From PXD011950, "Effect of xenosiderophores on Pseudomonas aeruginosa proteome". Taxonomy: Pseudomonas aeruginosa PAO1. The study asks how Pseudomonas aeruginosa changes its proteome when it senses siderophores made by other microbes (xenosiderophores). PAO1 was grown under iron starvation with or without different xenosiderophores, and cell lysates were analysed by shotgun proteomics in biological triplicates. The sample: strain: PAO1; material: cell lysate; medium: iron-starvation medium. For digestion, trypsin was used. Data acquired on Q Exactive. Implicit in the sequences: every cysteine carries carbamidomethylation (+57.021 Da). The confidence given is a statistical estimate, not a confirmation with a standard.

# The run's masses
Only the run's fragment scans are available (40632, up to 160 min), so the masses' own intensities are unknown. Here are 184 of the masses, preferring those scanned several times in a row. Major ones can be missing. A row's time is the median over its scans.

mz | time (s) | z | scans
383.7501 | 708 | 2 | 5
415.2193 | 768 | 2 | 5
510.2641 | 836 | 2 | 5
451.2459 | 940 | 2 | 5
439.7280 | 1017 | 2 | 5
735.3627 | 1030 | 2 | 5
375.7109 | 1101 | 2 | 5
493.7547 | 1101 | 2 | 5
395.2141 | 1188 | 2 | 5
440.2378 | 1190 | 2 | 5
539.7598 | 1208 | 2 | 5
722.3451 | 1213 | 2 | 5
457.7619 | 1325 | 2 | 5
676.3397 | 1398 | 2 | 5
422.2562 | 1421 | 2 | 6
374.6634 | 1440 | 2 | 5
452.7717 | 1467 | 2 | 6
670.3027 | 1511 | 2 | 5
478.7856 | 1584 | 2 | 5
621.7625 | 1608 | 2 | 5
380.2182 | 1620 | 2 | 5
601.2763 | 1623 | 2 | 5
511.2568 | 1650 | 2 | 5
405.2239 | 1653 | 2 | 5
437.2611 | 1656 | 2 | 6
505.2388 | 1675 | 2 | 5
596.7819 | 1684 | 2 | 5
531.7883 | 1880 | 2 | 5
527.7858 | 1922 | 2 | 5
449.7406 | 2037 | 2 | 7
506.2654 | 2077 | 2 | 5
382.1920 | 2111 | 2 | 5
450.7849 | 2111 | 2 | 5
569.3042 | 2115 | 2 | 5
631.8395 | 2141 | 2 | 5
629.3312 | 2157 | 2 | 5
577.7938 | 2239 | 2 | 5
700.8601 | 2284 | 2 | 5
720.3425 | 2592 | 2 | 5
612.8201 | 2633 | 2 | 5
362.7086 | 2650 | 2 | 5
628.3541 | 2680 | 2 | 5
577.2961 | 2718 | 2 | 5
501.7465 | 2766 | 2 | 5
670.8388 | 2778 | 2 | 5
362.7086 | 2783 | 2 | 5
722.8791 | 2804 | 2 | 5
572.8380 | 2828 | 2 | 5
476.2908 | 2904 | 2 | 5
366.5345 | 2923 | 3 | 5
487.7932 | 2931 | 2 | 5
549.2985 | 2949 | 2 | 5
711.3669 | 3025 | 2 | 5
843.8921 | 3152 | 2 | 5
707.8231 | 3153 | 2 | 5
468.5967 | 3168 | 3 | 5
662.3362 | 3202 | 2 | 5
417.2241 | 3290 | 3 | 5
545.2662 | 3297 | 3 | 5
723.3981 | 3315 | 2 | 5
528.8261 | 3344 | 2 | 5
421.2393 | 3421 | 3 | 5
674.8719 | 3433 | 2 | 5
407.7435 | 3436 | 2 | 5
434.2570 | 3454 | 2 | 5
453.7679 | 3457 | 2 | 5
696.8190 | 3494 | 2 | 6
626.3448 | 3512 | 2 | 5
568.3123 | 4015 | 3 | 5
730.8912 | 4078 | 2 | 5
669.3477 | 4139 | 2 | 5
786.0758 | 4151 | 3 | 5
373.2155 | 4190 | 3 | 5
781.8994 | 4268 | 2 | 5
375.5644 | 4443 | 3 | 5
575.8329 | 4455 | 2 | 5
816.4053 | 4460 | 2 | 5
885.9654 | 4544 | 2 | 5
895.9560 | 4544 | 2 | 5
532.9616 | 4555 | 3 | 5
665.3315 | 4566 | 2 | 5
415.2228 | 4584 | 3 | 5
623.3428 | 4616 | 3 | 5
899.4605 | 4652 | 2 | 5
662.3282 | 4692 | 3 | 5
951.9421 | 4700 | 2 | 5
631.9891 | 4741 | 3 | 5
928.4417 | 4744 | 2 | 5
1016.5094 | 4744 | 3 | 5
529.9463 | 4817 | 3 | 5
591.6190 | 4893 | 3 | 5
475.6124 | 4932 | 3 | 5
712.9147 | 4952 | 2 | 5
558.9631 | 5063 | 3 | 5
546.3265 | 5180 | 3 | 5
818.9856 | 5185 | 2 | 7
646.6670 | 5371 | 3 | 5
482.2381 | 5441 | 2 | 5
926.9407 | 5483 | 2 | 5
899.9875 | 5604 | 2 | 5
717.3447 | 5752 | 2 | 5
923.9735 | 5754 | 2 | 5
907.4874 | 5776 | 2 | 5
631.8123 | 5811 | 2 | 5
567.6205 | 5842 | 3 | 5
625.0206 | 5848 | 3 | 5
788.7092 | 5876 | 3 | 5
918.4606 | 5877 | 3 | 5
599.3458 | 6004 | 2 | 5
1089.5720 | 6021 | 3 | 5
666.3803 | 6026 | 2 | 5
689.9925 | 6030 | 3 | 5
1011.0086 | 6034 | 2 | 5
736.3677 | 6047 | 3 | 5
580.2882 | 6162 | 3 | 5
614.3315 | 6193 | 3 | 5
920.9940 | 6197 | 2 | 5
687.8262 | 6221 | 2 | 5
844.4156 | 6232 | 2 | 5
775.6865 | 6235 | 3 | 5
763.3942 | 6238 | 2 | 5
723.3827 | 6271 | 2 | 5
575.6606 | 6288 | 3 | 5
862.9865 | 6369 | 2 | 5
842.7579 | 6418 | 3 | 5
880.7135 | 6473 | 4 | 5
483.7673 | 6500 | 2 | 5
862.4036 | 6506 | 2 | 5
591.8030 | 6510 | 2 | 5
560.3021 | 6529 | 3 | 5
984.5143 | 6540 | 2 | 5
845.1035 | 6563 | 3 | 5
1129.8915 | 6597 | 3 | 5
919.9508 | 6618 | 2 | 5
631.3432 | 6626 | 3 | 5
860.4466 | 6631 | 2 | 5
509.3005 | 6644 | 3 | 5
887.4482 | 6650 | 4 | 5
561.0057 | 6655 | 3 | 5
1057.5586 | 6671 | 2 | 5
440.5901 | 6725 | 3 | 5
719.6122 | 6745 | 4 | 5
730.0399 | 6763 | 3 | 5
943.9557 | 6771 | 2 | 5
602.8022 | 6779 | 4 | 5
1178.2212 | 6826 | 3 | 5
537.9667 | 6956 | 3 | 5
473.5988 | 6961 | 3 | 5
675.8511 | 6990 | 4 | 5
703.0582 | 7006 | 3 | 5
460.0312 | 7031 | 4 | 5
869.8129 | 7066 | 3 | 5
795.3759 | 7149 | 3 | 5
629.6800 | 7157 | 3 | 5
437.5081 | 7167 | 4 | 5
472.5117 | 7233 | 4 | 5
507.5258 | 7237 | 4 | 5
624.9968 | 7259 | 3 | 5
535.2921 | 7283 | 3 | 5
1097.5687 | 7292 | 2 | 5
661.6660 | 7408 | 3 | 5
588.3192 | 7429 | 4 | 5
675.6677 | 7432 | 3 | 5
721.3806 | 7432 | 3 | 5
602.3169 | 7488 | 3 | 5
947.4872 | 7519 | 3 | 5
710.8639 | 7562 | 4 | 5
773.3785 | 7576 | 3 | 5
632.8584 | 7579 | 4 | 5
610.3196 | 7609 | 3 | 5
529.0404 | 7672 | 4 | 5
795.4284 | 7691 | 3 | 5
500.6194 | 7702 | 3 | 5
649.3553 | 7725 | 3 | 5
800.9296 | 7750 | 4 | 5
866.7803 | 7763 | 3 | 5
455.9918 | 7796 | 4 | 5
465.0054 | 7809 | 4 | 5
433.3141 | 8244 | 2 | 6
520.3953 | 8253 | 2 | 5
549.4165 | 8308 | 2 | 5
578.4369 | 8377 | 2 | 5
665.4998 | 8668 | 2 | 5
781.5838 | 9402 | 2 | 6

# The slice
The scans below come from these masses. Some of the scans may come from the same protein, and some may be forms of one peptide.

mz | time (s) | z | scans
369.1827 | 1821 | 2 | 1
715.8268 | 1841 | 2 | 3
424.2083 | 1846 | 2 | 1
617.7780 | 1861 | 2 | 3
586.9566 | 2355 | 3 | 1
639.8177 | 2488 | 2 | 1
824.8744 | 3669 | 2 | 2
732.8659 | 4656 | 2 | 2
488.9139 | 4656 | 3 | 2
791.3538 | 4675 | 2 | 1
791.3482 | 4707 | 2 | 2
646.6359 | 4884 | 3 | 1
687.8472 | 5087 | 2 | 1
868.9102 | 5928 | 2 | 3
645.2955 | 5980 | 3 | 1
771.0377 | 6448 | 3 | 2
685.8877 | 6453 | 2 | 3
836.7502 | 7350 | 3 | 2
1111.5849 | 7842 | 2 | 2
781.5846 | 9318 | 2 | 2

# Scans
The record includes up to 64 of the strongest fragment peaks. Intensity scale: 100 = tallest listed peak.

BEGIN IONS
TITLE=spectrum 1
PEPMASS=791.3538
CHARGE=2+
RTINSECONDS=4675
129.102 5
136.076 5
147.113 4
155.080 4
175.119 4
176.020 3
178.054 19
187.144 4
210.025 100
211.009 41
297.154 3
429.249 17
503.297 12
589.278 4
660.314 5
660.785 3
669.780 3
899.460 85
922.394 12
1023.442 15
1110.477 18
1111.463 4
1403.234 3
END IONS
Peptide candidates:
- VSGPMSTMMACPGQK (strong)
Peaks accounted for: y1-H2O (129.102), y1 (147.113), y4 (429.249), y5 (589.278), b7 (660.314), y12-H2O^2 (660.785), y12^2 (669.780), b9 (922.394), y9 (1023.442), y10 (1110.477)

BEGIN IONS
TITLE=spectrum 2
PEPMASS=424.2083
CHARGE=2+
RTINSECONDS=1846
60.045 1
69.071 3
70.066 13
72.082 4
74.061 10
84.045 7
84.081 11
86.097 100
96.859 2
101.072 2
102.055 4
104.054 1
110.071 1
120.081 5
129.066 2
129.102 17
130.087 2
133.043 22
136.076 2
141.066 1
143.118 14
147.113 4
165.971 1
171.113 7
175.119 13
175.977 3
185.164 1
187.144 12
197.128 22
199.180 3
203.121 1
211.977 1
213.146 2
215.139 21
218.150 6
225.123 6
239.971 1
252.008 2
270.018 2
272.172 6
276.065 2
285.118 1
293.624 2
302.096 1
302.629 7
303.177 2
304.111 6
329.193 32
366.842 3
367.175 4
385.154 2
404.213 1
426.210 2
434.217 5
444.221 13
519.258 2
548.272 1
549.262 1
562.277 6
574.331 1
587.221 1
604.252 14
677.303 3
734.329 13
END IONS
Peptide candidates:
- IGDQMQR (very strong)
Peaks accounted for: immonium Q-NH3 (84.045), immonium L/I (86.097), immonium Q (101.072), immonium M (104.054), a2 (143.118), b2 (171.113), y1 (175.119), y2 (303.177), y3 (434.217), y4 (562.277), y5 (677.303), y6 (734.329)

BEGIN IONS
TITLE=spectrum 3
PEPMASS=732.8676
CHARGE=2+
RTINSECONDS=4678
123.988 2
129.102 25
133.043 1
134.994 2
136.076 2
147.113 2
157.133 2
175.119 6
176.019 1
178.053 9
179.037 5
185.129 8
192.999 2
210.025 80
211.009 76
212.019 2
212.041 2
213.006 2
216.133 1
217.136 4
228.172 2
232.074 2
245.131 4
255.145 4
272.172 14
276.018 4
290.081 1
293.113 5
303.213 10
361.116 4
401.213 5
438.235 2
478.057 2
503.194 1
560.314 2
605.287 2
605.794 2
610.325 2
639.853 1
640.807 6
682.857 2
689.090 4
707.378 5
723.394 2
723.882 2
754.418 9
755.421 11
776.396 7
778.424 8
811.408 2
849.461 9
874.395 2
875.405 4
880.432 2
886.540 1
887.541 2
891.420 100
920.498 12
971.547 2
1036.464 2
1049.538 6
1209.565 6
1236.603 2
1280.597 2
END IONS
Peptide candidates:
- ALACEAAAFAADKR (very strong)
Peaks accounted for: immonium C(cam) (133.043), a2 (157.133), y1 (175.119), b2 (185.129), a3 (228.172), y2 (303.213), y3-NH3 (401.213), y5 (560.314), y11^2 (605.287), y11^2+i (605.794), y12^2 (640.807), y6 (707.378), y7 (778.424), y8 (849.461), y9 (920.498), y10 (1049.538), y11 (1209.565), y12 (1280.597)

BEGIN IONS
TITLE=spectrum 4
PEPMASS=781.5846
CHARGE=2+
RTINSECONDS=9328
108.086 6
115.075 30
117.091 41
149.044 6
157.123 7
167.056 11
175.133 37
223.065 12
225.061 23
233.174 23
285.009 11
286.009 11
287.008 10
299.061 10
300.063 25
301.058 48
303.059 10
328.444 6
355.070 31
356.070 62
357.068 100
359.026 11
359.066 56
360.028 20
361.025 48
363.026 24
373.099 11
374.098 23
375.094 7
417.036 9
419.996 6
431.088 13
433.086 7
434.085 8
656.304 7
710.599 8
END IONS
Peptide candidates: no peptide assigned

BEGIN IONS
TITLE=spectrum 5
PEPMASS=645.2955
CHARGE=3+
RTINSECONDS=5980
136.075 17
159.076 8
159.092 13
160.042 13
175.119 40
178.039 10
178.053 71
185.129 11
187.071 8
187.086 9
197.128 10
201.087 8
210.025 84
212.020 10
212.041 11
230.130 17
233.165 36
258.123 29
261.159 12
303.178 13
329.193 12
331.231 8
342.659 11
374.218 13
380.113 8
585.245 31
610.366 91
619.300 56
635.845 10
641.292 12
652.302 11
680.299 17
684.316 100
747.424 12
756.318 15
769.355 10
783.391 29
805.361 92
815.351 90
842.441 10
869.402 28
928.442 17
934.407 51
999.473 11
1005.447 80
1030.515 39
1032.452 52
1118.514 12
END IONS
Peptide candidates:
- HSLSCVMIAEGEGQMQR picked at isotope +1 (very strong)
Peaks accounted for: int(EG-CO) (159.076), y1 (175.119), int(IA) (185.129), int(EG) (187.071), int(AE) (201.087), y2 (303.178), b6^2 (342.659), b5 (585.245), y5 (619.300), b6 (684.316), y7 (805.361), b7 (815.351), b8 (928.442), y8 (934.407), b9 (999.473), y9 (1005.447), y10 (1118.514)

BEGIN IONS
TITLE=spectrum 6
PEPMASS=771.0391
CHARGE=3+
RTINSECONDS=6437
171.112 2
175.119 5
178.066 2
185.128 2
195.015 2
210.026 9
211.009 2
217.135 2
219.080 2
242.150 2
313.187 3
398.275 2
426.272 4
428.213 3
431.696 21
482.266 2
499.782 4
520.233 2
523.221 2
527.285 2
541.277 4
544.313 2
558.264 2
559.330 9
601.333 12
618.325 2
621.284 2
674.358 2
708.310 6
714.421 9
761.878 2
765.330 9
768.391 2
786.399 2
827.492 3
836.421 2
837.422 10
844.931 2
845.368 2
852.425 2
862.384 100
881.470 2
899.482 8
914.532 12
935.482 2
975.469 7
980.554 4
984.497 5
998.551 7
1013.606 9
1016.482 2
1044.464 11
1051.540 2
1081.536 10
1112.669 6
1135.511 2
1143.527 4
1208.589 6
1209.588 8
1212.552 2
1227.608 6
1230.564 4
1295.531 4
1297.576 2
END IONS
Peptide candidates:
- VDSGVREGDEVSPFYDPMLAK (strong)
Peaks accounted for: y9^2 (541.277), y5 (559.330), y6 (674.358), y7 (837.422), y8 (984.497), b10 (1044.464), y9 (1081.536), b11 (1143.527), b12-H2O (1212.552), b12 (1230.564)

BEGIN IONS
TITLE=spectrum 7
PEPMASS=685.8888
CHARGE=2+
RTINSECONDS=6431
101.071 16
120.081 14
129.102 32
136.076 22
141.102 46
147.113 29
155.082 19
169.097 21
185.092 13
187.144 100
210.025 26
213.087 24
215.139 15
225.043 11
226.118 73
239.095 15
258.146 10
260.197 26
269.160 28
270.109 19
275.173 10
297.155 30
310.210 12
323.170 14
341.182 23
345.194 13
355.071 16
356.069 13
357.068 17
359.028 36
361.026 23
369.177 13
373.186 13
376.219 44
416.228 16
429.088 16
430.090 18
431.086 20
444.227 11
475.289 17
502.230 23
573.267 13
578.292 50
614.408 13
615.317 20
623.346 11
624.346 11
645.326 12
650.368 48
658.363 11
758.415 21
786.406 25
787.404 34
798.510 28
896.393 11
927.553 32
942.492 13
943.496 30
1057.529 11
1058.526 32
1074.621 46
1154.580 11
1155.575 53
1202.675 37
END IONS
Peptide candidates:
- APGAFEIPLVTQK (very strong)
Peaks accounted for: immonium Q (101.071), immonium F (120.081), y1-H2O (129.102), a2 (141.102), y1 (147.113), b2 (169.097), b3 (226.118), y2-NH3 (258.146), a4 (269.160), y2 (275.173), b4 (297.155), int(PLV) (310.210), int(PGAF) (373.186), y3 (376.219), a5 (416.228), b5 (444.227), y4 (475.289), int(PGAFE) (502.230), b6 (573.267), int(PGAFEI) (615.317), y12^2 (650.368), y7 (798.510), y8 (927.553), y9 (1074.621), y11 (1202.675)

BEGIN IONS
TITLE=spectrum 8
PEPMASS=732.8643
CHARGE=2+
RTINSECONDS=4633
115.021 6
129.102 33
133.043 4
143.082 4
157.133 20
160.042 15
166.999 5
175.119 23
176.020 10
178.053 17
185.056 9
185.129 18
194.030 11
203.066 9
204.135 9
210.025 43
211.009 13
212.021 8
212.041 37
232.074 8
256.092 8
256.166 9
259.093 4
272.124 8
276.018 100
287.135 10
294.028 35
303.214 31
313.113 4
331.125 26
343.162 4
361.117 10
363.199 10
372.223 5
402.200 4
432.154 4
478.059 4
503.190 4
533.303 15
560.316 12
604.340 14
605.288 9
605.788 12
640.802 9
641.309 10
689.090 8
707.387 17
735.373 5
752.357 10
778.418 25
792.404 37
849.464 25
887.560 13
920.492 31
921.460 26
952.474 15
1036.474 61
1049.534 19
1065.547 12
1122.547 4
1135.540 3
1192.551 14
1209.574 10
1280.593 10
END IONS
The same precursor as scan 3. The peaks in common include that scan's y7, y8, y9, y10, y11, y11^2, y12 and y12^2.
Peptide candidates:
- ALACEAAAFAADKR (very strong)
Peaks accounted for: immonium C(cam) (133.043), a2 (157.133), y1 (175.119), b2 (185.129), b3 (256.166), int(EAA) (272.124), y2 (303.214), int(EAAA) (343.162), int(ACE) (361.117), int(ACEA) (432.154), y5 (560.316), y11^2 (605.288), y11^2+i (605.788), y12^2 (640.802), y12^2+i (641.309), y6 (707.387), y7 (778.418), y8 (849.464), y9 (920.492), y10 (1049.534), y11-NH3 (1192.551), y11 (1209.574), y12 (1280.593)
Probably mixed in: DSAGVDEGMAGLSTR (2+, m/z 733.33): b2 (203.066), b4 (331.125), y3 (363.199), y5 (533.303), y6 (604.340), y8 (792.404), y10 (1036.474), y11 (1135.540)

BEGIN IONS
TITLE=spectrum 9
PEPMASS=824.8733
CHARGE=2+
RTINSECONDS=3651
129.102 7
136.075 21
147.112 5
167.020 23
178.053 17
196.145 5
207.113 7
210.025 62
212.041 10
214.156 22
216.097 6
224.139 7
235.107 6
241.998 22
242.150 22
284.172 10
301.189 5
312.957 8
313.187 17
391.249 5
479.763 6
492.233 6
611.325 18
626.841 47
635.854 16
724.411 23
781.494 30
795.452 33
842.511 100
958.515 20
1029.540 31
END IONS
Peptide candidates: unidentified

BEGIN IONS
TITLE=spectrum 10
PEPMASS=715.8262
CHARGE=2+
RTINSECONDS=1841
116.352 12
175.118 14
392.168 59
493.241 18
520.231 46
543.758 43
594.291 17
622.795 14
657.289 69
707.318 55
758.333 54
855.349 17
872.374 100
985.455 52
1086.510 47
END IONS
Peptide candidates:
- ADGTTLNTHQGCR (very strong)
Peaks accounted for: y1 (175.118), y3 (392.168), y8^2 (493.241), y4 (520.231), y9^2 (543.758), y10^2 (594.291), y11^2 (622.795), y5 (657.289), precursor-NH3^2 (707.318), y6 (758.333), y7-NH3 (855.349), y7 (872.374), y8 (985.455), y9 (1086.510)

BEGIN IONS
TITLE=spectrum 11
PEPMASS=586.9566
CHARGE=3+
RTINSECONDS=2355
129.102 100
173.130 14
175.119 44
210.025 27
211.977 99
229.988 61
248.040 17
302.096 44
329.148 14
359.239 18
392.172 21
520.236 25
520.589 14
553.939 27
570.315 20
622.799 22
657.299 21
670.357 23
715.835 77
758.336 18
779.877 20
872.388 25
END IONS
Compared with scan 10, this peptide measures about 328.21 Da heavier. The peaks in common include that scan's y1, y3, y4, y5, y6, y7 and y11^2.
Peptide candidates:
- VTKADGTTLNTHQGCR (very strong)
Peaks accounted for: a2 (173.130), y1 (175.119), y5^2 (329.148), y3 (392.172), y4 (520.236), y15^3 (553.939), y11^2 (622.799), y5 (657.299), y13^2 (715.835), y6 (758.336), y14^2 (779.877), y7 (872.388)

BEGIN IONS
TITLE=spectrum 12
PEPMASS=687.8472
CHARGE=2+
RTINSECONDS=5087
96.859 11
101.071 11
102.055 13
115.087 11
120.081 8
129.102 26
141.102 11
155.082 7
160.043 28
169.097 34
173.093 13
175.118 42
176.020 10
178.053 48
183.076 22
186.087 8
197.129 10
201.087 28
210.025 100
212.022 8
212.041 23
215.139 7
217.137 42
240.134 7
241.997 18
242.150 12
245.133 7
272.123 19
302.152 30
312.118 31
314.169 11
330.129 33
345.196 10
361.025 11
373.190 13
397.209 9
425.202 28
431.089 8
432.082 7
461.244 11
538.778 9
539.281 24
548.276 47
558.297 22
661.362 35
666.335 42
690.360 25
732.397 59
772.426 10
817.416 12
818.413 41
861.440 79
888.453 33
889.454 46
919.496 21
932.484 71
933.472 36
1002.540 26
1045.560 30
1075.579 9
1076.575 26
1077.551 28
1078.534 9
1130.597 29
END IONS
Peptide candidates:
- EAELAEALSSAQR (very strong)
Peaks accounted for: immonium Q (101.071), a1 (102.055), a2 (173.093), y1 (175.118), b2-H2O (183.076), b2 (201.087), int(AEA) (272.123), b3-H2O (312.118), int(AEL) (314.169), b3 (330.129), b4-H2O (425.202), y4 (461.244), y5 (548.276), y6 (661.362), y7 (732.397), y8 (861.440), y9 (932.484), y10 (1045.560)
Probably mixed in: MLGALAQGDLTQR (2+, m/z 687.37): b2 (245.133), b3 (302.152), b4 (373.190), y7 (817.416), y8 (888.453)

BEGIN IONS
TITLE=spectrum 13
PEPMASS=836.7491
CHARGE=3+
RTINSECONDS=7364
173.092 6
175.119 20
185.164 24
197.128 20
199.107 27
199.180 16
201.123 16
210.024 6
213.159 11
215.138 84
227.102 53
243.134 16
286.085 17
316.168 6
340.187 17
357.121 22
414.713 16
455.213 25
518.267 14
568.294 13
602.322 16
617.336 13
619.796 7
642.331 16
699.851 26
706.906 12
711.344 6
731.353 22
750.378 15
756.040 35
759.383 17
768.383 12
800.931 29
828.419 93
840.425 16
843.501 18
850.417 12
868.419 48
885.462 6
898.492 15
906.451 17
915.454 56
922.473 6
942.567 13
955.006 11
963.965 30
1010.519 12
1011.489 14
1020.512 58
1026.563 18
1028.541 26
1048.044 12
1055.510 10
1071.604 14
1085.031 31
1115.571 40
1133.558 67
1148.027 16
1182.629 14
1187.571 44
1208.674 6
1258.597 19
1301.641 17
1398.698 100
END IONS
Peptide candidates:
- ELPELDLYHPWSLSPEQAVER (very strong)
Peaks accounted for: y1 (175.119), int(PE-CO) (199.107), int(SL) (201.123), a2 (215.138), int(PE) (227.102), b2 (243.134), b3 (340.187), y7^2 (414.713), int(PELD) (455.213), int(PELDL) (568.294), y5 (602.322), y11-H2O^2 (642.331), y12^2 (699.851), y19^3 (756.040), y13-H2O^2 (759.383), y13^2 (768.383), y7 (828.419), y15^2 (906.451), y8 (915.454), y16^2 (963.965), y9-H2O (1010.519), y17^2 (1020.512), y9 (1028.541), y18^2 (1085.031), y10 (1115.571), y19^2 (1133.558), y11 (1301.641), y12 (1398.698)

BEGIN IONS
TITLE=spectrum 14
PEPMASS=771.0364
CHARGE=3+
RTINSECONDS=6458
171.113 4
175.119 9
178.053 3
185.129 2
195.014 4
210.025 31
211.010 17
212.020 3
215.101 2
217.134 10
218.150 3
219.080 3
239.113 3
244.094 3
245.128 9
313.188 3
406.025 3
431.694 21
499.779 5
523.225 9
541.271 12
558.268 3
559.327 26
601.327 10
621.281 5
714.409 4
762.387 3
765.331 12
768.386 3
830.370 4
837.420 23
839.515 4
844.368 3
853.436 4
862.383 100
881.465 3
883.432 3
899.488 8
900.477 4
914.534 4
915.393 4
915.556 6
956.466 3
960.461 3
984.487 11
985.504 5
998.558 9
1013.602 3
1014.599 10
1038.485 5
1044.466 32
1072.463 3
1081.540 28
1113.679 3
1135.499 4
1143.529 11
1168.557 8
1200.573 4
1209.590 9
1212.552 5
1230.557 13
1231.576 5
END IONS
Same precursor as scan 6 and at about the same time. Shared peaks include that scan's b10, b11, b12, y5, y7, y8, y9 and y9^2.
Peptide candidates:
- VDSGVREGDEVSPFYDPMLAK (strong)
Peaks accounted for: b2 (215.101), y2 (218.150), y9^2 (541.271), y5 (559.327), y7 (837.420), y8 (984.487), b19-H2O^2 (1038.485), b10 (1044.466), y9 (1081.540), b11 (1143.529), y10 (1168.557), b12-H2O (1212.552), b12 (1230.557)

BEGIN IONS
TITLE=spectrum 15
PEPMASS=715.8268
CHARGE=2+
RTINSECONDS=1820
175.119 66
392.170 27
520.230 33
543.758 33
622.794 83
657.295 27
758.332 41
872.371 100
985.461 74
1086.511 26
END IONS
Same precursor as scan 10 and at about the same time. The peaks in common include scan 10's y3, y4, y6, y7, y8, y9, y9^2 and y11^2.
Peptide candidates:
- ADGTTLNTHQGCR (very strong)
Peaks accounted for: y1 (175.119), y3 (392.170), y4 (520.230), y9^2 (543.758), y11^2 (622.794), y6 (758.332), y7 (872.371), y8 (985.461), y9 (1086.511)

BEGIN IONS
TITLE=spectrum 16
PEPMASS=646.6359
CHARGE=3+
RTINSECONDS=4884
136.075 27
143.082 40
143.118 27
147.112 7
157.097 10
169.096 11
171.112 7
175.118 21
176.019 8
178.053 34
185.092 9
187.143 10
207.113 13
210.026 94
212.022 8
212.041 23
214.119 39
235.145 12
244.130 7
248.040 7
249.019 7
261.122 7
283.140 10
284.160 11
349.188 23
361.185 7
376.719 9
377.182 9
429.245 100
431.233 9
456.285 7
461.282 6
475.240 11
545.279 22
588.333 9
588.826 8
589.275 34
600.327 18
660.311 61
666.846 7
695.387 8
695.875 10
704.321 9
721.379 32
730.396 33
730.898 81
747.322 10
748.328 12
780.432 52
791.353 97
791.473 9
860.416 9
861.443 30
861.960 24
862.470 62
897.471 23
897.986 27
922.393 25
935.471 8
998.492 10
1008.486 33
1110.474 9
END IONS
Relative to scan 1, the neutral mass is about 356.19 Da heavier. The peaks in common include that scan's y1, y4, y5 and y10.
Peptide candidates:
- LDKVSGPMSTMMACPGQK (very strong)
Peaks accounted for: y1 (147.112), int(VSG) (244.130), int(PGQ) (283.140), y4 (429.245), b4 (456.285), y5 (589.275), y6 (660.311), y7 (791.353), y8 (922.393), b10-H2O (998.492), y10 (1110.474)

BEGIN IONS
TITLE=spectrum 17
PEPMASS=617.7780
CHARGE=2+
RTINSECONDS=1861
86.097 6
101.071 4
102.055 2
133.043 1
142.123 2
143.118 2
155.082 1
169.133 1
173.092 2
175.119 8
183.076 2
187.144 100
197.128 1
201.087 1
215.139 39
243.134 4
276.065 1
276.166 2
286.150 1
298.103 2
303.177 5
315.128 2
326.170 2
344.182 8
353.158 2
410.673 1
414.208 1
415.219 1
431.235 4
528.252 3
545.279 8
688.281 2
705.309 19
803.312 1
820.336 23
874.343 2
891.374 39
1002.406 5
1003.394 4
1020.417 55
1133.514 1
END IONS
Peptide candidates:
- TLEADCNQQR (very strong)
Peaks accounted for: immonium L/I (86.097), immonium Q (101.071), immonium E (102.055), immonium C(cam) (133.043), int(EA-CO) (173.092), y1 (175.119), int(EA-H2O) (183.076), a2 (187.144), b2-H2O (197.128), int(EA) (201.087), b2 (215.139), int(LE) (243.134), int(DC) (276.065), y2-NH3 (286.150), y2 (303.177), b3-H2O (326.170), b3 (344.182), y5^2 (353.158), y6^2 (410.673), y3-NH3 (414.208), b4 (415.219), y3 (431.235), y4-NH3 (528.252), y4 (545.279), y5-NH3 (688.281), y5 (705.309), y6-NH3 (803.312), y6 (820.336), y7-NH3 (874.343), y7 (891.374), y8-H2O (1002.406), y8-NH3 (1003.394), y8 (1020.417)

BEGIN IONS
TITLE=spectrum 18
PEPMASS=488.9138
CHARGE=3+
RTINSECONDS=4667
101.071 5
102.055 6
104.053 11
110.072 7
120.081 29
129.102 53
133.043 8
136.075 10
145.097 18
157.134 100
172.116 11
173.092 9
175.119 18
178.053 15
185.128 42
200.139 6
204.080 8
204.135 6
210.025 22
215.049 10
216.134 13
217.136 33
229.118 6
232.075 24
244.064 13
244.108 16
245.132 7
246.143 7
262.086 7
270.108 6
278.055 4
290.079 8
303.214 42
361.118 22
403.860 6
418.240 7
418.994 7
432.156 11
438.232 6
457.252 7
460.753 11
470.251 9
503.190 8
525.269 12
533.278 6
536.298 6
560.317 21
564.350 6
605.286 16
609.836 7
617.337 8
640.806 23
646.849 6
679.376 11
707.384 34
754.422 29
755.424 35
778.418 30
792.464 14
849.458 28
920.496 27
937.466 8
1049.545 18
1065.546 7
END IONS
Same neutral mass as scan 3, in a different charge state and at about the same time. The peaks in common include that scan's y5, y6, y7, y8, y9, y10, y11^2 and y12^2.
Peptide candidates:
- ALACEAAAFAADKR (very strong)
Peaks accounted for: immonium E (102.055), immonium F (120.081), immonium C(cam) (133.043), a2 (157.134), y1 (175.119), b2 (185.128), int(AC-CO) (204.080), int(AC) (232.075), int(CE-CO) (262.086), int(CE) (290.079), y2 (303.214), int(ACE) (361.118), y11^3 (403.860), y3 (418.240), int(ACEA) (432.156), y9^2 (460.753), y10^2 (525.269), y5 (560.317), y11^2 (605.286), y12^2 (640.806), y6 (707.384), y7 (778.418), y8 (849.458), y9 (920.496), y10 (1049.545)

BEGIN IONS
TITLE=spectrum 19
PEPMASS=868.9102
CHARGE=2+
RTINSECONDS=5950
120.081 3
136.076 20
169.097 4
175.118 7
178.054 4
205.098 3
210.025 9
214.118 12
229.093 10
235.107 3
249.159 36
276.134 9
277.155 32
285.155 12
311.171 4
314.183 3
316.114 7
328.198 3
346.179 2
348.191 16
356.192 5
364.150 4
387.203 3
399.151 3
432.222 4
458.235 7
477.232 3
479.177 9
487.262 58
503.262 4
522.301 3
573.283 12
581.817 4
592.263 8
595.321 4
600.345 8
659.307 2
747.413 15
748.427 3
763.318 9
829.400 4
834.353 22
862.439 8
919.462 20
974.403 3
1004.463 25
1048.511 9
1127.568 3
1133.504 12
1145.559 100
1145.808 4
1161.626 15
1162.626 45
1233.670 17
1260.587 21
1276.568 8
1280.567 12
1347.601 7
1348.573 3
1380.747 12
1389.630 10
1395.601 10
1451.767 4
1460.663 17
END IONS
Peptide candidates:
- LYAEDPEGDFLPASGR (very strong)
Peaks accounted for: immonium F (120.081), immonium Y (136.076), int(PA) (169.097), y1 (175.118), int(YA) (235.107), a2 (249.159), b2 (277.155), int(AED) (316.114), b3 (348.191), int(YAE) (364.150), int(DPEG) (399.151), b4 (477.232), int(YAED) (479.177), y5 (487.262), y11^2 (573.283), b5 (592.263), y6 (600.345), int(PEGDFL) (659.307), y7 (747.413), y8 (862.439), y9 (919.462), y10 (1048.511), y11 (1145.559), y12 (1260.587), b12 (1347.601), y13 (1389.630), y14 (1460.663)
Probably mixed in: AAAAAFAPQLLDYKER (2+, m/z 867.97): b3 (214.118), b4 (285.155), b5 (356.192), b6 (503.262), y4 (595.321), y9 (1161.626)

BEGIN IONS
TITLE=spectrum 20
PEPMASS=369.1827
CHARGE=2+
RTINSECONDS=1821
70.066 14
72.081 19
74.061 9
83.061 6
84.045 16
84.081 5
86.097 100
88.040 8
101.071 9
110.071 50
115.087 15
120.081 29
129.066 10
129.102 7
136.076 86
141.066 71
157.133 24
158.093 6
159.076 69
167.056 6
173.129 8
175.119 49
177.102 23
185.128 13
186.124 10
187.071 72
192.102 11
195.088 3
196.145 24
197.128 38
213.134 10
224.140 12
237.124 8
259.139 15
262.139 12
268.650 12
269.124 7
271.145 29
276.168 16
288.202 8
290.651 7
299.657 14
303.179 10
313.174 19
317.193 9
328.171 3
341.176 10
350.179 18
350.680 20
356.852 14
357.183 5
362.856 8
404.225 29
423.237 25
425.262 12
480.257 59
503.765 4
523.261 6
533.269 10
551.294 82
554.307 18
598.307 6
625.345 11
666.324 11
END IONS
Peptide candidates:
- ADAGFTR (very strong)
Peaks accounted for: immonium T (74.061), immonium D (88.040), immonium F (120.081), y1-NH3 (158.093), a2 (159.076), y1 (175.119), b2 (187.071), y2-NH3 (259.139), y2 (276.168), y3 (423.237), y4 (480.257), y5 (551.294), y6 (666.324)

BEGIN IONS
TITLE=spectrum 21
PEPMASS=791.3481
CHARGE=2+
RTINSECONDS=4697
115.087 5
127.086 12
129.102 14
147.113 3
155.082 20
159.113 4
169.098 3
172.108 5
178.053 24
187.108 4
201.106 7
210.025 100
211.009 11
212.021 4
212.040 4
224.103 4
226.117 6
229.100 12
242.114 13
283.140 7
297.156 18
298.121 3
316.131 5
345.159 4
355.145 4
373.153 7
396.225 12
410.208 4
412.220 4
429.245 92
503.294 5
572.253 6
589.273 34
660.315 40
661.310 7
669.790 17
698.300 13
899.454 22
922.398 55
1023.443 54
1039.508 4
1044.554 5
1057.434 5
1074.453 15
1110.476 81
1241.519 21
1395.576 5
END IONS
The same precursor as scan 1 and at about the same time. The peaks in common include that scan's b9, y1, y4, y5, y9, y10 and y12^2.
Peptide candidates:
- VSGPMSTMMACPGQK (very strong)
Peaks accounted for: int(GP-CO) (127.086), y1-H2O (129.102), y1 (147.113), int(GP) (155.082), a2 (159.113), b2-H2O (169.098), b2 (187.108), int(PM-CO) (201.106), int(SGP-H2O) (224.103), b3-H2O (226.117), int(PM) (229.100), int(SGP) (242.114), int(PGQ) (283.140), int(PMS-H2O) (298.121), int(PMS) (316.131), int(SGPM) (373.153), y4-NH3 (412.220), y4 (429.245), y5-NH3 (572.253), y5 (589.273), y12^2 (669.790), y13^2 (698.300), b9 (922.398), y9 (1023.443), y10 (1110.476), y11 (1241.519), y13 (1395.576)

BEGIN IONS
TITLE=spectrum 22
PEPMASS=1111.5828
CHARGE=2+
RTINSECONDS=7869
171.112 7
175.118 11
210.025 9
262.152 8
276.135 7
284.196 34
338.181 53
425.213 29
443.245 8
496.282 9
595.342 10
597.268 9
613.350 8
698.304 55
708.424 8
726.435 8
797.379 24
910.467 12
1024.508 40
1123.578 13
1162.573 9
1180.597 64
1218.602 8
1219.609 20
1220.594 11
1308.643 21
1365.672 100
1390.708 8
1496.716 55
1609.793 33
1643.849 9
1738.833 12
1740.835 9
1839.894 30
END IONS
Peptide candidates:
- GLLVTELMGQGVNLVTGDYSR (very strong)
Peaks accounted for: b2 (171.112), y1 (175.118), y2 (262.152), b3 (284.196), y3 (425.213), b6-H2O (595.342), y5 (597.268), b6 (613.350), y6 (698.304), b7-H2O (708.424), b7 (726.435), y7 (797.379), y8 (910.467), y9 (1024.508), y10 (1123.578), y11-H2O (1162.573), y11 (1180.597), y12 (1308.643), y13 (1365.672), y14 (1496.716), y15 (1609.793), y16 (1738.833), y17 (1839.894)

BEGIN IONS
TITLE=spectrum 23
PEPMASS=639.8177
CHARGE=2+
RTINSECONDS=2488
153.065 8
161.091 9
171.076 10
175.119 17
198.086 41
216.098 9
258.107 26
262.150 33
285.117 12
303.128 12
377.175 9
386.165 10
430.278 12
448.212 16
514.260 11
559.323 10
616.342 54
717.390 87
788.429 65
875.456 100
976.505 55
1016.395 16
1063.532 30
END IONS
Peptide candidates:
- GSASTSATGEAAIR (very strong)
Peaks accounted for: y1 (175.119), b3-H2O (198.086), b3 (216.098), int(GEA) (258.107), b4-H2O (285.117), b4 (303.128), b5-H2O (386.165), y4 (430.278), y5 (559.323), y6 (616.342), y7 (717.390), y8 (788.429), y9 (875.456), y10 (976.505), y11 (1063.532)

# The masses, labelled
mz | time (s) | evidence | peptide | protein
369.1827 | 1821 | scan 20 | ADAGFTR | eco
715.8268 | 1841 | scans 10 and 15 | ADGTTLNTHQGCR | pmbA
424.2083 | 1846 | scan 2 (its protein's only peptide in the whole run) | IGDQMQR | rbfA (rests on one peptide)
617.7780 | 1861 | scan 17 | TLEADCNQQR | eco
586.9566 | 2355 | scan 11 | VTKADGTTLNTHQGCR | pmbA
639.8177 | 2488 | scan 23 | GSASTSATGEAAIR | pmbA
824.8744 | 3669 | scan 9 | unknown | -
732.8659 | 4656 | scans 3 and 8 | ALACEAAAFAADKR | pmbA
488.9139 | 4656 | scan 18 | ALACEAAAFAADKR | pmbA
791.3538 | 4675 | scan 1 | VSGPMSTMMACPGQK | eco
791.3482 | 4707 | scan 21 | VSGPMSTMMACPGQK | eco
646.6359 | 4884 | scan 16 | LDKVSGPMSTMMACPGQK | eco
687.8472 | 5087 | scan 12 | EAELAEALSSAQR | liuD
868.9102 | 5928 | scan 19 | LYAEDPEGDFLPASGR | liuD
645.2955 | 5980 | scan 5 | HSLSCVMIAEGEGQMQR picked at isotope +1 | pmbA
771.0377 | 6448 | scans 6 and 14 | VDSGVREGDEVSPFYDPMLAK | liuD
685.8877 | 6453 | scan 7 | APGAFEIPLVTQK | ribH
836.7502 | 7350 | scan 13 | ELPELDLYHPWSLSPEQAVER | pmbA
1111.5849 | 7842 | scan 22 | GLLVTELMGQGVNLVTGDYSR | pmbA
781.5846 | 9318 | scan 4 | unknown | -

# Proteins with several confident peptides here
- Scans 1, 16, 17, 20 and 21: 4 peptides of Ecotin (eco, Q9I088). These scans cover residues 31-37, 60-69 and 89-106 of its 156 residues.
- Scans 3, 5, 8, 10, 11, 13, 15, 18, 22 and 23: 7 peptides of PmbA protein (pmbA, Q9HVU9). These scans cover residues 76-89, 119-169, 186-202 and 369-389 of its 449 residues.
- Scans 6, 12, 14 and 19: 3 peptides of Biotin carboxylase (liuD, Q9I299). These scans cover residues 180-192, 345-360 and 375-395 of its 655 residues.